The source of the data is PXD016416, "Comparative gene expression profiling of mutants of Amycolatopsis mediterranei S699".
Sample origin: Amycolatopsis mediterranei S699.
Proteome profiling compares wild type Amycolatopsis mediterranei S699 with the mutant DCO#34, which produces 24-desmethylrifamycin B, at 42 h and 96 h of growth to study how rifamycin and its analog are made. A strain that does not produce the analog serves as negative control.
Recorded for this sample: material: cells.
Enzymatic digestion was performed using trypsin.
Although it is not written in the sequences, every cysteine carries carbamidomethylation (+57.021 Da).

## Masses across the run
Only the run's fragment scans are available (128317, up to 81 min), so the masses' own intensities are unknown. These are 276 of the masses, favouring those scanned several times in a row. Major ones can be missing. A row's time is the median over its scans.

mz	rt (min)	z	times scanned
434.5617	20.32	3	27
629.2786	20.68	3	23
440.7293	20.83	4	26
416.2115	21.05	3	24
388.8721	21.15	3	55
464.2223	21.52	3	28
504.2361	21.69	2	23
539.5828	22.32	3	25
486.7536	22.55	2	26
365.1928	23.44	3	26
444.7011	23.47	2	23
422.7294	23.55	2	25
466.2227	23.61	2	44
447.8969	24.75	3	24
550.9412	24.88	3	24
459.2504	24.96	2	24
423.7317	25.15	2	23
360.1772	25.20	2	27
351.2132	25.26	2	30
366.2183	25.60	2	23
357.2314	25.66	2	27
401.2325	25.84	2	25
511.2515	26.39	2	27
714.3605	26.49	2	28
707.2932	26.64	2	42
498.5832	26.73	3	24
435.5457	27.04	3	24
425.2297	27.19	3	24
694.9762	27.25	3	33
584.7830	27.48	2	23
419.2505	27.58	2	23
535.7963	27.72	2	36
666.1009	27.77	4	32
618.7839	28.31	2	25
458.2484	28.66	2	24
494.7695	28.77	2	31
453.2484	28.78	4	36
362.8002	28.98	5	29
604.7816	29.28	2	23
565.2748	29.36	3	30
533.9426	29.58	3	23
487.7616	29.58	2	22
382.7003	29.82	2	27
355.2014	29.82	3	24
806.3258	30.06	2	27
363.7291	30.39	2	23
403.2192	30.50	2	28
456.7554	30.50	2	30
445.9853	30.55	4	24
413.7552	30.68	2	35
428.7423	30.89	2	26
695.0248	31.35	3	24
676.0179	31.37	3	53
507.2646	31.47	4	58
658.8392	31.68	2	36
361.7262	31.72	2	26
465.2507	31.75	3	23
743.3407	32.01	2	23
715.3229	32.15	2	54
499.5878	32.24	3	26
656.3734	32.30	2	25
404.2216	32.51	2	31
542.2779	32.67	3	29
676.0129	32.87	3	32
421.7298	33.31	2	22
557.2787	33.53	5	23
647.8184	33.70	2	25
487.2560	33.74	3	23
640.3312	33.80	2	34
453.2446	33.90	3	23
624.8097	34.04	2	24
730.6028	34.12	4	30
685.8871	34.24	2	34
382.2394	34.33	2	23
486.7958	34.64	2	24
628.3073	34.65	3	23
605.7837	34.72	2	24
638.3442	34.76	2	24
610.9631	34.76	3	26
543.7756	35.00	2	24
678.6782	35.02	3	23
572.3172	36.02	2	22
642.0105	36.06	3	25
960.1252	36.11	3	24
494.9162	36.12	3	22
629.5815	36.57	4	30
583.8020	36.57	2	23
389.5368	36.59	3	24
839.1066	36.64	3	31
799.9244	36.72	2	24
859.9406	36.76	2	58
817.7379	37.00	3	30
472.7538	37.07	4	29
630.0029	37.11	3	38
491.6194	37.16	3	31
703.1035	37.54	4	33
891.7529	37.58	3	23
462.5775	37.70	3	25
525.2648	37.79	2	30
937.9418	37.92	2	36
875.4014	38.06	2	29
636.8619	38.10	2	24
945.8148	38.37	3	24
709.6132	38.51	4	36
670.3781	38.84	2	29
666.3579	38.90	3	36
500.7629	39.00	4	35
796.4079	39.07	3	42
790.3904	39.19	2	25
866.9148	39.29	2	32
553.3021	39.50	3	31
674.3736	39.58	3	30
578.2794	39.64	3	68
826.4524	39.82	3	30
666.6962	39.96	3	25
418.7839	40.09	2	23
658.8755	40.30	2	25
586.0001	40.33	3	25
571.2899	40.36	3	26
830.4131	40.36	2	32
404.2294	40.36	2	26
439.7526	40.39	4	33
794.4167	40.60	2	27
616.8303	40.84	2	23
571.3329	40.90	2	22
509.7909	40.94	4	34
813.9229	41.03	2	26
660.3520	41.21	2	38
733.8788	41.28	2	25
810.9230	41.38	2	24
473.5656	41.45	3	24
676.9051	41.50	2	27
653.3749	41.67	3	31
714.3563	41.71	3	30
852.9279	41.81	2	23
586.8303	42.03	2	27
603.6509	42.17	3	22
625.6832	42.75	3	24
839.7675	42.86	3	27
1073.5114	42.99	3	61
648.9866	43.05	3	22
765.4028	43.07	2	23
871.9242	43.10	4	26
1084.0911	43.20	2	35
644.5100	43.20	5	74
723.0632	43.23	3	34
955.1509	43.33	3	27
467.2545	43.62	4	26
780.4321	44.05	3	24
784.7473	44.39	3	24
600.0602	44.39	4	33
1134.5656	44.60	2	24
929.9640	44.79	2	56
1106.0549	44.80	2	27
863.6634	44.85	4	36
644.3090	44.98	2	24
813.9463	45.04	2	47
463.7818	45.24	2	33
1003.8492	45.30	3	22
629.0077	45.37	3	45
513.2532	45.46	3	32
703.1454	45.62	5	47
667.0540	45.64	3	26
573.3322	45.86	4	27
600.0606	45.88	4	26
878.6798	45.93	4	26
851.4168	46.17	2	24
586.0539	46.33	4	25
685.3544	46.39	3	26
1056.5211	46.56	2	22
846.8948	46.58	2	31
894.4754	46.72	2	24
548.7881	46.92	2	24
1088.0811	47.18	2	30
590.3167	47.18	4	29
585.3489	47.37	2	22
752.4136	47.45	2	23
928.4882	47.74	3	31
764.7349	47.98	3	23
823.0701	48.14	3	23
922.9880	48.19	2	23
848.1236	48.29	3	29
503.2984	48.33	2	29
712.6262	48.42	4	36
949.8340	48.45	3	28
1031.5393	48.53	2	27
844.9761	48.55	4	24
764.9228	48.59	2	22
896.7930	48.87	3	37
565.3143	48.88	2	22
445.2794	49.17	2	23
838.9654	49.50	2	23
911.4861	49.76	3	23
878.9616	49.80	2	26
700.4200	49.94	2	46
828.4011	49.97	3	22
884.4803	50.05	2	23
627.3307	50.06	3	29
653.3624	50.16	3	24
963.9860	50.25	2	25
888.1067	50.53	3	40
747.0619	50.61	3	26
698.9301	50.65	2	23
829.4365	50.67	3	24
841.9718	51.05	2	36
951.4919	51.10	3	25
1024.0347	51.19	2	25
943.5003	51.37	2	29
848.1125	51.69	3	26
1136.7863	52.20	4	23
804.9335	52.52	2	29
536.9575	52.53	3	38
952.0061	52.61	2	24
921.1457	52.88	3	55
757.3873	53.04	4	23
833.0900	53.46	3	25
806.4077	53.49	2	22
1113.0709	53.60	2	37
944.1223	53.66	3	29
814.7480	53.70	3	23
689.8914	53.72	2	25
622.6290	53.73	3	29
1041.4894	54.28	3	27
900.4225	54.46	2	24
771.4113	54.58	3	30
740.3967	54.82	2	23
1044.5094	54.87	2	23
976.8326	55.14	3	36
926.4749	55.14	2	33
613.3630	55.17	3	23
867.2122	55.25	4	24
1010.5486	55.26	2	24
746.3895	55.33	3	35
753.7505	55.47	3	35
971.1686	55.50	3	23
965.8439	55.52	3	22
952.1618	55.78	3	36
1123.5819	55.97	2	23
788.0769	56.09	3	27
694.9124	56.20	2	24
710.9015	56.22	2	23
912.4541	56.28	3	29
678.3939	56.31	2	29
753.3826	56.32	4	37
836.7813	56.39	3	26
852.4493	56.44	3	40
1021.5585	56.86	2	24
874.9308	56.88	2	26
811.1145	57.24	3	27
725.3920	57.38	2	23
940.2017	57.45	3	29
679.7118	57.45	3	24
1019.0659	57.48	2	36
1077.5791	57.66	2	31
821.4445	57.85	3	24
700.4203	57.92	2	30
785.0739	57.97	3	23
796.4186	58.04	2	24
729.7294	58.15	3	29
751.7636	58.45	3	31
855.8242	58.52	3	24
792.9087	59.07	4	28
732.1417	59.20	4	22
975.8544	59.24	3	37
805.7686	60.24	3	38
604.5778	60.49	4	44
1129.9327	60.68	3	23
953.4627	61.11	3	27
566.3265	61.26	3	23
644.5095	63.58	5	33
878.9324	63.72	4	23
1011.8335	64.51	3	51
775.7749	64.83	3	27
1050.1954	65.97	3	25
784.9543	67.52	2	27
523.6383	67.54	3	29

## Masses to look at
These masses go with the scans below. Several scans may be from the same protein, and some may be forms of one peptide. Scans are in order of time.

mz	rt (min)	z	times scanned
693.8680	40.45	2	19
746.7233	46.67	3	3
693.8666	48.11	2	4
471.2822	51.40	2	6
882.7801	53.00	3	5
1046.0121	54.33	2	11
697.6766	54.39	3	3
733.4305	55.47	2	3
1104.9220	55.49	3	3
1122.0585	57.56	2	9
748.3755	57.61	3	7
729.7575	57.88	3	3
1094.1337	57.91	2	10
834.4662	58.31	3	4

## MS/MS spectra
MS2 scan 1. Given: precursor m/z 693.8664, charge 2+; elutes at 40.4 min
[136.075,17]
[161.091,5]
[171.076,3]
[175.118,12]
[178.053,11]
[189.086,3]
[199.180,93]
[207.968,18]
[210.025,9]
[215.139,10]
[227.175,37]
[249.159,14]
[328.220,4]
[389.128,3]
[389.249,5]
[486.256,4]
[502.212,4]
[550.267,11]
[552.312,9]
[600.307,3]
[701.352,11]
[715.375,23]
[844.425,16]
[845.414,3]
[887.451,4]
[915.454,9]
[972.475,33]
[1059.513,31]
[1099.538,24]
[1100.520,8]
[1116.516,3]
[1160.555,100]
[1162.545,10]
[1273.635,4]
Peak annotations:
175.118 → y1
389.249 → y3
552.312 → y4
715.375 → y5
844.425 → y6
915.454 → y7
972.475 → y8
1059.513 → y9
1160.555 → y10
1273.635 → y11
227.175 → b2
328.220 → b3
1099.538 → b10
199.180 → a2
161.091 → int(TS-CO)
171.076 → int(TS-H2O)
189.086 → int(TS)
215.139 → int(IT)
136.075 → imm(Y)
Best candidate: IITSGAEYYTLR - near certain, 99%

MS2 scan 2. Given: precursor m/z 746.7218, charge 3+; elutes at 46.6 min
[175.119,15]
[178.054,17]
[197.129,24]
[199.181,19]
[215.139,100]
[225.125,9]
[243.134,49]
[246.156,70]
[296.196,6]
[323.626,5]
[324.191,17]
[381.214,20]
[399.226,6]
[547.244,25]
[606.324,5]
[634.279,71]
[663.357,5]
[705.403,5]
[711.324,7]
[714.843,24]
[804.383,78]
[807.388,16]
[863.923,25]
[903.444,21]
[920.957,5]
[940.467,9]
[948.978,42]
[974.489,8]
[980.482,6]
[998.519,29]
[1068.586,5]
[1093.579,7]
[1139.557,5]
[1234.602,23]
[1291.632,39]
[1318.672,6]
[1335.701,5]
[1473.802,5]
Peak annotations:
175.119 → y1
246.156 → y2
547.244 → y5
634.279 → y6
804.383 → y8
903.444 → y9
974.489 → y10
1234.602 → y12
1291.632 → y13
714.843 → y14^2
807.388 → y16^2
863.923 → y17^2
948.978 → y19^2
998.519 → y20^2
243.134 → b2
399.226 → b4
1335.701 → b13
940.467 → y19-NH3^2
225.125 → b2-H2O
324.191 → b3-H2O
381.214 → b4-H2O
1318.672 → b13-NH3
1473.802 → b15-H2O
215.139 → a2
Best candidate: ELVGLINAHGPYAVGISGEDAR - near certain, 99%

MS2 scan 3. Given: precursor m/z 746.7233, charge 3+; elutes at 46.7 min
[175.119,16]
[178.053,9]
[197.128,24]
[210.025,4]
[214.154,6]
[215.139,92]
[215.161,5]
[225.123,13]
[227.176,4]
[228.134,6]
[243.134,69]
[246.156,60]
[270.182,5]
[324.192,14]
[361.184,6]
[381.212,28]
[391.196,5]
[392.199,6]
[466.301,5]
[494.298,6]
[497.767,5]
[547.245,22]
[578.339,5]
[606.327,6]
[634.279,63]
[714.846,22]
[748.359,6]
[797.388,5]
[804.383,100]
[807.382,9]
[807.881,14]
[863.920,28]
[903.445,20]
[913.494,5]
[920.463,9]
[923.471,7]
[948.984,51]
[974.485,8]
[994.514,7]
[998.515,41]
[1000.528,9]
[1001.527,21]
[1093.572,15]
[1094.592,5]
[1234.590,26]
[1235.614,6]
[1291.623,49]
Same precursor as scan 2 and at about the same time. Shared peaks include that scan's y10, y12, y13, y14^2, y16^2, y17^2, y19^2 and y20^2.
Peak annotations:
175.119 → y1
246.156 → y2
361.184 → y3
547.245 → y5
634.279 → y6
804.383 → y8
903.445 → y9
974.485 → y10
1234.590 → y12
1291.623 → y13
714.846 → y14^2
807.382 → y16^2
863.920 → y17^2
920.463 → y18^2
948.984 → y19^2
998.515 → y20^2
243.134 → b2
225.123 → b2-H2O
324.192 → b3-H2O
381.212 → b4-H2O
494.298 → b5-H2O
215.139 → a2
227.176 → int(LI)
228.134 → int(IN)
270.182 → int(LVG)
391.196 → int(YAVG)
807.881 → y16^2 iso1
Best candidate: ELVGLINAHGPYAVGISGEDAR - near certain, 99%

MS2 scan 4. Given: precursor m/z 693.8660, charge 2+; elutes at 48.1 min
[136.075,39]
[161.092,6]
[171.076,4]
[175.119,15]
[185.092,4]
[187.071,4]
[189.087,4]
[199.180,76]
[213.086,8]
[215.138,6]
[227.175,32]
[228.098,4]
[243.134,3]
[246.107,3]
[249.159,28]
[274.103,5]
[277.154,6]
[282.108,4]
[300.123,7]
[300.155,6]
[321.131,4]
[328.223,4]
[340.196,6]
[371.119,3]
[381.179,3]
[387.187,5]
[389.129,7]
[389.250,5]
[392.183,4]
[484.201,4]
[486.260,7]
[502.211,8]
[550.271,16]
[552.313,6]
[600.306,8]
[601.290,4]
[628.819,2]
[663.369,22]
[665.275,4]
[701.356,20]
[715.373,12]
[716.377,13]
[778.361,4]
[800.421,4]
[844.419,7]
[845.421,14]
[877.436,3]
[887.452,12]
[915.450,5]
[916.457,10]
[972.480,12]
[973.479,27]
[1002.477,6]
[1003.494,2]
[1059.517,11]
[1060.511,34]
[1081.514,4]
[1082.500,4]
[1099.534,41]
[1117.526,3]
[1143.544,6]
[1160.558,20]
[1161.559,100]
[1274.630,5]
Same precursor as scan 1, but 8 min later. Recurring here: that scan's y3, y4, y5, y6, y7, y8, y9 and y10.
Peak annotations:
175.119 → y1
389.250 → y3
552.313 → y4
715.373 → y5
844.419 → y6
915.450 → y7
972.480 → y8
1059.517 → y9
1160.558 → y10
227.175 → b2
328.223 → b3
1099.534 → b10
1081.514 → b10-H2O
199.180 → a2
228.098 → int(TSG-H2O)
246.107 → int(TSG)
136.075 → imm(Y)
Best candidate: IITSGAEYYTLR - near certain, 99%

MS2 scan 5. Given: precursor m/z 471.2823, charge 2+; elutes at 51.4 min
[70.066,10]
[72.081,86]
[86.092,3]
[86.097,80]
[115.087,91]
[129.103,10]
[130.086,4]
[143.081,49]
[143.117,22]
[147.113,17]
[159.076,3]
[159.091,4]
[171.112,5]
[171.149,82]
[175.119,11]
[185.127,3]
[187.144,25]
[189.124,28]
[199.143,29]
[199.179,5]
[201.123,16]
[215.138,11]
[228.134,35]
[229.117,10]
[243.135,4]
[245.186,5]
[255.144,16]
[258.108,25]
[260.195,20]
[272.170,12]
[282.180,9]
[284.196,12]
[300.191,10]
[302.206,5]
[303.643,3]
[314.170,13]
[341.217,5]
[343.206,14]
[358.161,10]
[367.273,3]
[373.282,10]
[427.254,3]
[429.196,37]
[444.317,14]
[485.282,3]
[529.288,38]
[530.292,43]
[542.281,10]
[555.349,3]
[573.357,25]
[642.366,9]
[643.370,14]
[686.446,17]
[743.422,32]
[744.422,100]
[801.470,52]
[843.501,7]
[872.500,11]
Peak annotations:
175.119 → y1
272.170 → y2
343.206 → y3
529.288 → y4
642.366 → y5
743.422 → y6
199.143 → b2
300.191 → b3
255.144 → y2-NH3
282.180 → b3-H2O
171.149 → a2
70.066 → imm(P)
72.081 → imm(V)
86.097 → imm(L/I)
159.091 → imm(W)
Best candidate: VVTLWAPR - near certain, 99%

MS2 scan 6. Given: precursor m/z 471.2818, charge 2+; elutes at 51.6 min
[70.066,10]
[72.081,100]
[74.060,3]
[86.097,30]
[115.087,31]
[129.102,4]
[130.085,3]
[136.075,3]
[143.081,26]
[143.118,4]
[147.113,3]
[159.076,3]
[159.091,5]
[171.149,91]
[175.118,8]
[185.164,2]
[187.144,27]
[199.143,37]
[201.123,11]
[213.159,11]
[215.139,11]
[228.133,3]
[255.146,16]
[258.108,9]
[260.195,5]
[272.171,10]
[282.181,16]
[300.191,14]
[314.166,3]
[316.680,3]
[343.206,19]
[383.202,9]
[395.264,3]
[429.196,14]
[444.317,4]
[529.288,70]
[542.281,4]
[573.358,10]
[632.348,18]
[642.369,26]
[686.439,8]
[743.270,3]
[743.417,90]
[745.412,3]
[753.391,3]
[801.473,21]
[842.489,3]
Same precursor as scan 5 and at about the same time. The peaks in common include that scan's b2, b3, y1, y2, y3, y4, y5 and y6.
Peak annotations:
175.118 → y1
272.171 → y2
343.206 → y3
529.288 → y4
642.369 → y5
743.417 → y6
842.489 → y7
199.143 → b2
300.191 → b3
255.146 → y2-NH3
282.181 → b3-H2O
395.264 → b4-H2O
171.149 → a2
187.144 → int(TL-CO)
201.123 → int(VT)
215.139 → int(TL)
70.066 → imm(P)
72.081 → imm(V)
74.060 → imm(T)
86.097 → imm(L/I)
159.091 → imm(W)
Best candidate: VVTLWAPR - near certain, 99%

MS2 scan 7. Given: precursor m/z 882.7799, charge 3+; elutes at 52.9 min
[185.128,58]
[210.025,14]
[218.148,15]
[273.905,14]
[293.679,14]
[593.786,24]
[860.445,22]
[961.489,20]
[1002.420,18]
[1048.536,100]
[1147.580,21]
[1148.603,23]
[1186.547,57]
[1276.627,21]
Peak annotations:
218.148 → y2
860.445 → y7
961.489 → y8
1048.536 → y9
1147.580 → y10
1276.627 → y11
185.128 → b2
1186.547 → b12
593.786 → b12^2
Best candidate: ALADGKELGDTDLAEVSTWDEVLAK - very likely, 90%

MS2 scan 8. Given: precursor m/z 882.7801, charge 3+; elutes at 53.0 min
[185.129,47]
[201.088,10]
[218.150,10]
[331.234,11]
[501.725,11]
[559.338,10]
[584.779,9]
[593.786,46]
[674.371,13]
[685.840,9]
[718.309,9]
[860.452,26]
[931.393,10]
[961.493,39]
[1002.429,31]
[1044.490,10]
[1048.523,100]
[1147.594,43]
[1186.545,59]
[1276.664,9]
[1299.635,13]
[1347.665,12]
Same precursor as scan 7 and at about the same time. The peaks in common include that scan's b2, b12, b12^2, y2, y7, y8, y9 and y10.
Peak annotations:
218.150 → y2
331.234 → y3
559.338 → y5
674.371 → y6
860.452 → y7
961.493 → y8
1048.523 → y9
1147.594 → y10
1276.664 → y11
1347.665 → y12
185.129 → b2
1186.545 → b12
593.786 → b12^2
1299.635 → b13
685.840 → b14^2
1044.490 → b20^2
584.779 → b12-H2O^2
201.088 → int(AE)
Best candidate: ALADGKELGDTDLAEVSTWDEVLAK - near certain, 99%

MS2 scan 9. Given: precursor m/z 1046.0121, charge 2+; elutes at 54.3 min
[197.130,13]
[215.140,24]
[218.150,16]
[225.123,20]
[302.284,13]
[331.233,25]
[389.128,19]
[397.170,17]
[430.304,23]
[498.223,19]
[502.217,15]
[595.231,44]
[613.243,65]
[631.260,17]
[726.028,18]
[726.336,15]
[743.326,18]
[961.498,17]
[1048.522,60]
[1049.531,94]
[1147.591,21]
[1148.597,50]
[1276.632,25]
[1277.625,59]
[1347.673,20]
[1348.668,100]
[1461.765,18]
Compared with scan 7, the neutral mass is about 555.31 Da lighter. Shared peaks include that scan's y2, y8, y9, y10 and y11.
Peak annotations:
218.150 → y2
331.233 → y3
430.304 → y4
961.498 → y8
1048.522 → y9
1147.591 → y10
1276.632 → y11
1347.673 → y12
631.260 → b6
225.123 → b2-H2O
397.170 → b4-H2O
498.223 → b5-H2O
613.243 → b6-H2O
726.336 → b7-H2O
215.140 → a2
389.128 → int(GDTD)
Best candidate: ELGDTDLAEVSTWDEVLAK - near certain, 99%

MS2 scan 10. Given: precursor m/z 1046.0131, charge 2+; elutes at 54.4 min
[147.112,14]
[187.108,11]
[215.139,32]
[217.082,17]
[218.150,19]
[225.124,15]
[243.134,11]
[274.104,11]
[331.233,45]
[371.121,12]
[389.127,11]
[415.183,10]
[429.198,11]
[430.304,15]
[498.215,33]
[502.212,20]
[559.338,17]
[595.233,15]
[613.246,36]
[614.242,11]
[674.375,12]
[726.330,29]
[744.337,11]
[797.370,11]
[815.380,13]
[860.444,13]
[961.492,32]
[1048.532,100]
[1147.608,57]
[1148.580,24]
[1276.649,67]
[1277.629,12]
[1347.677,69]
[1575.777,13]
Same precursor as scan 9 and at about the same time. Shared peaks include scan 9's y2, y3, y4, y8, y9, y10, y11 and y12.
Peak annotations:
147.112 → y1
218.150 → y2
331.233 → y3
430.304 → y4
559.338 → y5
674.375 → y6
860.444 → y7
961.492 → y8
1048.532 → y9
1147.608 → y10
1276.649 → y11
1347.677 → y12
1575.777 → y14
243.134 → b2
415.183 → b4
744.337 → b7
815.380 → b8
225.124 → b2-H2O
498.215 → b5-H2O
613.246 → b6-H2O
726.330 → b7-H2O
797.370 → b8-H2O
215.139 → a2
187.108 → int(VS)
217.082 → int(DT)
274.104 → int(GDT)
429.198 → int(DLAE)
Best candidate: ELGDTDLAEVSTWDEVLAK - near certain, 99%

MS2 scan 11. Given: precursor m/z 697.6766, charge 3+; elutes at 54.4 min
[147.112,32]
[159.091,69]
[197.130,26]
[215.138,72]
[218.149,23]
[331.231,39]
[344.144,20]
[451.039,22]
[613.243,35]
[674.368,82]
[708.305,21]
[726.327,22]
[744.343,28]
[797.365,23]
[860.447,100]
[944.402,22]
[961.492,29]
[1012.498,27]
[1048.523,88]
The same neutral mass as scan 9, at another charge and at about the same time. Shared peaks include that scan's y2, y3, y8 and y9.
Peak annotations:
147.112 → y1
218.149 → y2
331.231 → y3
674.368 → y6
860.447 → y7
961.492 → y8
1048.523 → y9
744.343 → b7
613.243 → b6-H2O
726.327 → b7-H2O
797.365 → b8-H2O
215.138 → a2
344.144 → int(DEV)
159.091 → imm(W)
Best candidate: ELGDTDLAEVSTWDEVLAK - near certain, 99%

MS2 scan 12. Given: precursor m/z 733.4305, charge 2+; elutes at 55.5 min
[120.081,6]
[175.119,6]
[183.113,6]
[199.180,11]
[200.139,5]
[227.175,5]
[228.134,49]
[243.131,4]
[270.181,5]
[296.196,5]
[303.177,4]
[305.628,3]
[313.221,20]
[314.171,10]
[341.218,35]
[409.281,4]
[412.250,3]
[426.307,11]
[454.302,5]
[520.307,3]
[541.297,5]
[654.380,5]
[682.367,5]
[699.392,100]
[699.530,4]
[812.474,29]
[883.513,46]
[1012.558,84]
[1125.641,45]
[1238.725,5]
Peak annotations:
175.119 → y1
303.177 → y2
699.392 → y5
812.474 → y6
883.513 → y7
1012.558 → y8
1125.641 → y9
1238.725 → y10
228.134 → b3
341.218 → b4
454.302 → b5
654.380 → b7
682.367 → y5-NH3
200.139 → a3
313.221 → a4
426.307 → a5
199.180 → int(LI-CO)
227.175 → int(LI)
270.181 → int(GVL)
314.171 → int(IEA)
Best candidate: AGVLIEALPWLQR - near certain, 99%

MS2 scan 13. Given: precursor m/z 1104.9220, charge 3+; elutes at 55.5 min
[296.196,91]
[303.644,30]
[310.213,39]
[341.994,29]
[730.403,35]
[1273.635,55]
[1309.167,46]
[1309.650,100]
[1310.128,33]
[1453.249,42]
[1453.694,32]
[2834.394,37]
Peak annotations:
730.403 → y8
1273.635 → y27^2
1309.167 → y28^2
310.213 → b3
296.196 → int(PVV)
Best candidate: IPVVSTVAPDVDGVVHNVNADTAAGALAAALGAEK - toss-up, 60%

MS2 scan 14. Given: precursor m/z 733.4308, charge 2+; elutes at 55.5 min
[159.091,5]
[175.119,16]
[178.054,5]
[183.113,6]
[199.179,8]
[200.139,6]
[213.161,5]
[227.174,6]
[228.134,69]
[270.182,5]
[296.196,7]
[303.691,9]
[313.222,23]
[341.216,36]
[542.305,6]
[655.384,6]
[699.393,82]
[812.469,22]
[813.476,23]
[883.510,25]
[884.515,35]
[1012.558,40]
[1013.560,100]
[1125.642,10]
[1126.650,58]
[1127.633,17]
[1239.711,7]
The same precursor as scan 12 and at about the same time. The peaks in common include that scan's b3, b4, y1, y5, y6, y7, y8 and y9.
Peak annotations:
175.119 → y1
699.393 → y5
812.469 → y6
883.510 → y7
1012.558 → y8
1125.642 → y9
228.134 → b3
341.216 → b4
200.139 → a3
313.222 → a4
199.179 → int(LI-CO)
213.161 → int(VL)
227.174 → int(LI)
270.182 → int(GVL)
159.091 → imm(W)
Best candidate: AGVLIEALPWLQR - near certain, 99%

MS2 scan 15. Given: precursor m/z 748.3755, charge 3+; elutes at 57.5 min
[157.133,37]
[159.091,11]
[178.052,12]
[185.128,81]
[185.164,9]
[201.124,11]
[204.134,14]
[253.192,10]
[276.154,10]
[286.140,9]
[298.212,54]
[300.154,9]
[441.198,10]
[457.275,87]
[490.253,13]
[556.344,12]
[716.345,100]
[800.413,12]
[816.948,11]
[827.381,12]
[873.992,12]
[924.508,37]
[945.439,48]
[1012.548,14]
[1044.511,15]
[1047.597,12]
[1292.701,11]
Peak annotations:
276.154 → y2
490.253 → y4
716.345 → y6
945.439 → y8
1044.511 → y9
827.381 → y7-NH3
286.140 → int(IDG)
300.154 → int(LDA)
441.198 → int(PEVD)
159.091 → imm(W)
Best candidate: WDTVLDAIDGLVTQPEVDEK - very likely, 90%
Further peaks fit a co-eluting peptide: IALVTLLAEGHLLVEDVPGVGK [z=3] - b2 185.128, y2 204.134, b3 298.212, y5 457.275, y6 556.344, y8 800.413

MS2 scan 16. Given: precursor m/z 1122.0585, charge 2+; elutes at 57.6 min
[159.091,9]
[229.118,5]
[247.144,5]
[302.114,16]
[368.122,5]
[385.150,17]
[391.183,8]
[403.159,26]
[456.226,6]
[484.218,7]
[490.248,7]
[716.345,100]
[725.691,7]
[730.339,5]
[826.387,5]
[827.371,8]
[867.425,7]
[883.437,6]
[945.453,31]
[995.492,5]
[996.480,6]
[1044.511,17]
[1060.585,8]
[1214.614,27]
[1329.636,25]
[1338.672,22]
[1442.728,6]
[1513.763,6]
The same neutral mass as scan 15, in a different charge state and at about the same time. The peaks in common include scan 15's y4, y6, y8 and y9.
Peak annotations:
391.183 → y3
490.248 → y4
716.345 → y6
945.453 → y8
1044.511 → y9
1214.614 → y11
1329.636 → y12
1442.728 → y13
1513.763 → y14
302.114 → b2
403.159 → b3
730.339 → b6
826.387 → y7-H2O
827.371 → y7-NH3
385.150 → b3-H2O
484.218 → b4-H2O
229.118 → int(LD)
159.091 → imm(W)
Best candidate: WDTVLDAIDGLVTQPEVDEK - near certain, 99%

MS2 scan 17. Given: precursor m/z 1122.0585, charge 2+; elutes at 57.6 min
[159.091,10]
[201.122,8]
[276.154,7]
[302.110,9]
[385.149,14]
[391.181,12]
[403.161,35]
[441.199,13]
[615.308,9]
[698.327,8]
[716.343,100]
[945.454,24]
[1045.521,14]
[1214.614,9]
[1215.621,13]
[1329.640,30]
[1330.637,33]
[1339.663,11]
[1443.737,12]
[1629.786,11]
Same precursor as scan 16 and at about the same time. Shared peaks include scan 16's b2, b3, y3, y6, y8, y11 and y12.
Peak annotations:
276.154 → y2
391.181 → y3
716.343 → y6
945.454 → y8
1214.614 → y11
1329.640 → y12
302.110 → b2
403.161 → b3
615.308 → b5
698.327 → y6-H2O
385.149 → b3-H2O
201.122 → int(TV)
441.199 → int(PEVD)
159.091 → imm(W)
1215.621 → y11 iso1
1330.637 → y12 iso1
Best candidate: WDTVLDAIDGLVTQPEVDEK - very likely, 90%

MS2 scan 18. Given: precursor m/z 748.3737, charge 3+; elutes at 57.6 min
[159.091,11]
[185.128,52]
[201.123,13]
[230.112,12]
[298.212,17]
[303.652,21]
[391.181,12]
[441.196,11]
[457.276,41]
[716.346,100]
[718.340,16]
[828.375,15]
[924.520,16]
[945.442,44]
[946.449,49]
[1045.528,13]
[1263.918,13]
Same neutral mass as scan 16, at another charge and at about the same time. The peaks in common include that scan's y3, y6 and y8.
Peak annotations:
391.181 → y3
716.346 → y6
945.442 → y8
441.196 → int(PEVD)
159.091 → imm(W)
946.449 → y8 iso1
Best candidate: WDTVLDAIDGLVTQPEVDEK - toss-up, 60%

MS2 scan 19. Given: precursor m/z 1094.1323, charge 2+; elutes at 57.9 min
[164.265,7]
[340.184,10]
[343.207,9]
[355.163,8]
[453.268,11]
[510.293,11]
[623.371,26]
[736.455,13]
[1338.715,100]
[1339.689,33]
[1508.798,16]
Peak annotations:
343.207 → y3
1338.715 → y12
1508.798 → y14
736.455 → b7
340.184 → int(PIE)
453.268 → int(IPIE)
510.293 → int(PIELG)
Best candidate: IIPIELGLPQGDVVTLWAPR - toss-up, 60%

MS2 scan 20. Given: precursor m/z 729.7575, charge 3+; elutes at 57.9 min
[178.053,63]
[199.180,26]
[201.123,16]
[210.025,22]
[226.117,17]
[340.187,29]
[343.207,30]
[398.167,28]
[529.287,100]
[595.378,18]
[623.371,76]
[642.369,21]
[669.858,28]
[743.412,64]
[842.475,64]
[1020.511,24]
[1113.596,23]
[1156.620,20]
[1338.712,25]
Against scan 5, the neutral mass is about 1245.70 Da heavier. Shared peaks include scan 5's y3, y4, y5 and y6.
Peak annotations:
343.207 → y3
529.287 → y4
642.369 → y5
743.412 → y6
842.475 → y7
1113.596 → y10
1338.712 → y12
669.858 → y12^2
199.180 → a2
201.123 → int(VT)
226.117 → int(PQ)
340.187 → int(PIE)
398.167 → int(PQGD)
623.371 → int(PIELGL)
Best candidate: IIPIELGLPQGDVVTLWAPR - very likely, 90%

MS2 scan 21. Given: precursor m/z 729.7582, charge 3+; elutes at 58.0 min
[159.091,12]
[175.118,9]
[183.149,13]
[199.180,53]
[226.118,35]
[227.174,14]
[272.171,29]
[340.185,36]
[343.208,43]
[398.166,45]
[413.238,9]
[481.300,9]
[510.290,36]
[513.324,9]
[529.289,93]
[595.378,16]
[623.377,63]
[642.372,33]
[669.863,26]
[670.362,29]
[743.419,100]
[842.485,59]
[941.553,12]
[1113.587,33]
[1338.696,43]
Same precursor as scan 20 and at about the same time. Recurring here: scan 20's y3, y4, y5, y6, y7, y10, y12 and y12^2.
Peak annotations:
175.118 → y1
272.171 → y2
343.208 → y3
529.289 → y4
642.372 → y5
743.419 → y6
842.485 → y7
941.553 → y8
1113.587 → y10
1338.696 → y12
669.863 → y12^2
227.174 → b2
413.238 → y7-NH3^2
199.180 → a2
226.118 → int(PQ)
340.185 → int(PIE)
398.166 → int(PQGD)
510.290 → int(PIELG)
623.377 → int(PIELGL)
159.091 → imm(W)
670.362 → y12^2 iso1
Best candidate: IIPIELGLPQGDVVTLWAPR - near certain, 99%

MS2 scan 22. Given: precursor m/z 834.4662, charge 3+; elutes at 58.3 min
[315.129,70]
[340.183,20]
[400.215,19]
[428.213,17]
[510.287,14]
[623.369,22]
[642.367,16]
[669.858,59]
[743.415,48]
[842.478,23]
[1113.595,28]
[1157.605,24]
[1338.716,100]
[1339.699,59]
Relative to scan 21, the neutral mass is about 314.12 Da heavier. The peaks in common include scan 21's y5, y6, y7, y10, y12 and y12^2.
Peak annotations:
642.367 → y5
743.415 → y6
842.478 → y7
1113.595 → y10
1338.716 → y12
669.858 → y12^2
315.129 → b3
428.213 → b4
400.215 → a4
340.183 → int(PIE)
510.287 → int(PIELG)
623.369 → int(PIELGL)
Best candidate: AQDIIPIELGLPQGDVVTLWAPR - very likely, 90%

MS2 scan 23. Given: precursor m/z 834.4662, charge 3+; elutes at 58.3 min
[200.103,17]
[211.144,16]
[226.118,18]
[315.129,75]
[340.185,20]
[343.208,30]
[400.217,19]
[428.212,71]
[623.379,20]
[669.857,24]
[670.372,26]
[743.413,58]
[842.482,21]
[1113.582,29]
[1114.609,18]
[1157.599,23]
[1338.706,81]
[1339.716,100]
Same precursor as scan 22 and at about the same time. The peaks in common include that scan's b3, b4, y6, y7, y10, y12 and y12^2.
Peak annotations:
343.208 → y3
743.413 → y6
842.482 → y7
1113.582 → y10
1338.706 → y12
669.857 → y12^2
200.103 → b2
315.129 → b3
428.212 → b4
400.217 → a4
211.144 → int(IP)
226.118 → int(PQ)
340.185 → int(PIE)
1339.716 → y12 iso1
Best candidate: AQDIIPIELGLPQGDVVTLWAPR - very likely, 90%

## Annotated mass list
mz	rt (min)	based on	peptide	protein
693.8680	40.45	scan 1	IITSGAEYYTLR	Primosomal protein (A0A9R0U695)
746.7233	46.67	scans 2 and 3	ELVGLINAHGPYAVGISGEDAR	argB
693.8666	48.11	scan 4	IITSGAEYYTLR	Primosomal protein (A0A9R0U695)
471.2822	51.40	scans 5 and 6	VVTLWAPR	Primosomal protein (A0A9R0U695)
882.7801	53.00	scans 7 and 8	ALADGKELGDTDLAEVSTWDEVLAK	Primosomal protein (A0A9R0U695)
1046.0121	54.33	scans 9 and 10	ELGDTDLAEVSTWDEVLAK	Primosomal protein (A0A9R0U695)
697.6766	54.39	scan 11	ELGDTDLAEVSTWDEVLAK	Primosomal protein (A0A9R0U695)
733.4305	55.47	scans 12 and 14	AGVLIEALPWLQR	argB
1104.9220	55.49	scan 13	IPVVSTVAPDVDGVVHNVNADTAAGALAAALGAEK (uncertain)	argB, if the peptide is right
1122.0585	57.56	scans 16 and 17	WDTVLDAIDGLVTQPEVDEK	Primosomal protein (A0A9R0U695)
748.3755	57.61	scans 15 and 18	WDTVLDAIDGLVTQPEVDEK	Primosomal protein (A0A9R0U695)
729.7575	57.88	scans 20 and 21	IIPIELGLPQGDVVTLWAPR	Primosomal protein (A0A9R0U695)
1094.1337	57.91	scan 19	IIPIELGLPQGDVVTLWAPR (uncertain)	Primosomal protein (A0A9R0U695), if the peptide is right
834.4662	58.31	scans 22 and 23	AQDIIPIELGLPQGDVVTLWAPR	Primosomal protein (A0A9R0U695)

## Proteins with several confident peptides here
- Scans 1, 4, 5, 6, 7, 8, 9, 10, 11, 15, 16, 17, 20, 21, 22 and 23: 7 peptides of Primosomal protein (RAM_04410, A0A9R0U695). These scans cover residues 2-24, 168-187, 252-263 and 291-315 of its 423 residues. Scans 18 and 19 may belong here too.
- Scans 2, 3, 12 and 14: 2 peptides of Acetylglutamate kinase (argB, A0A9R0P1L7). These scans cover residues 20-32 and 119-140 of its 305 residues. Scan 13 may belong here too.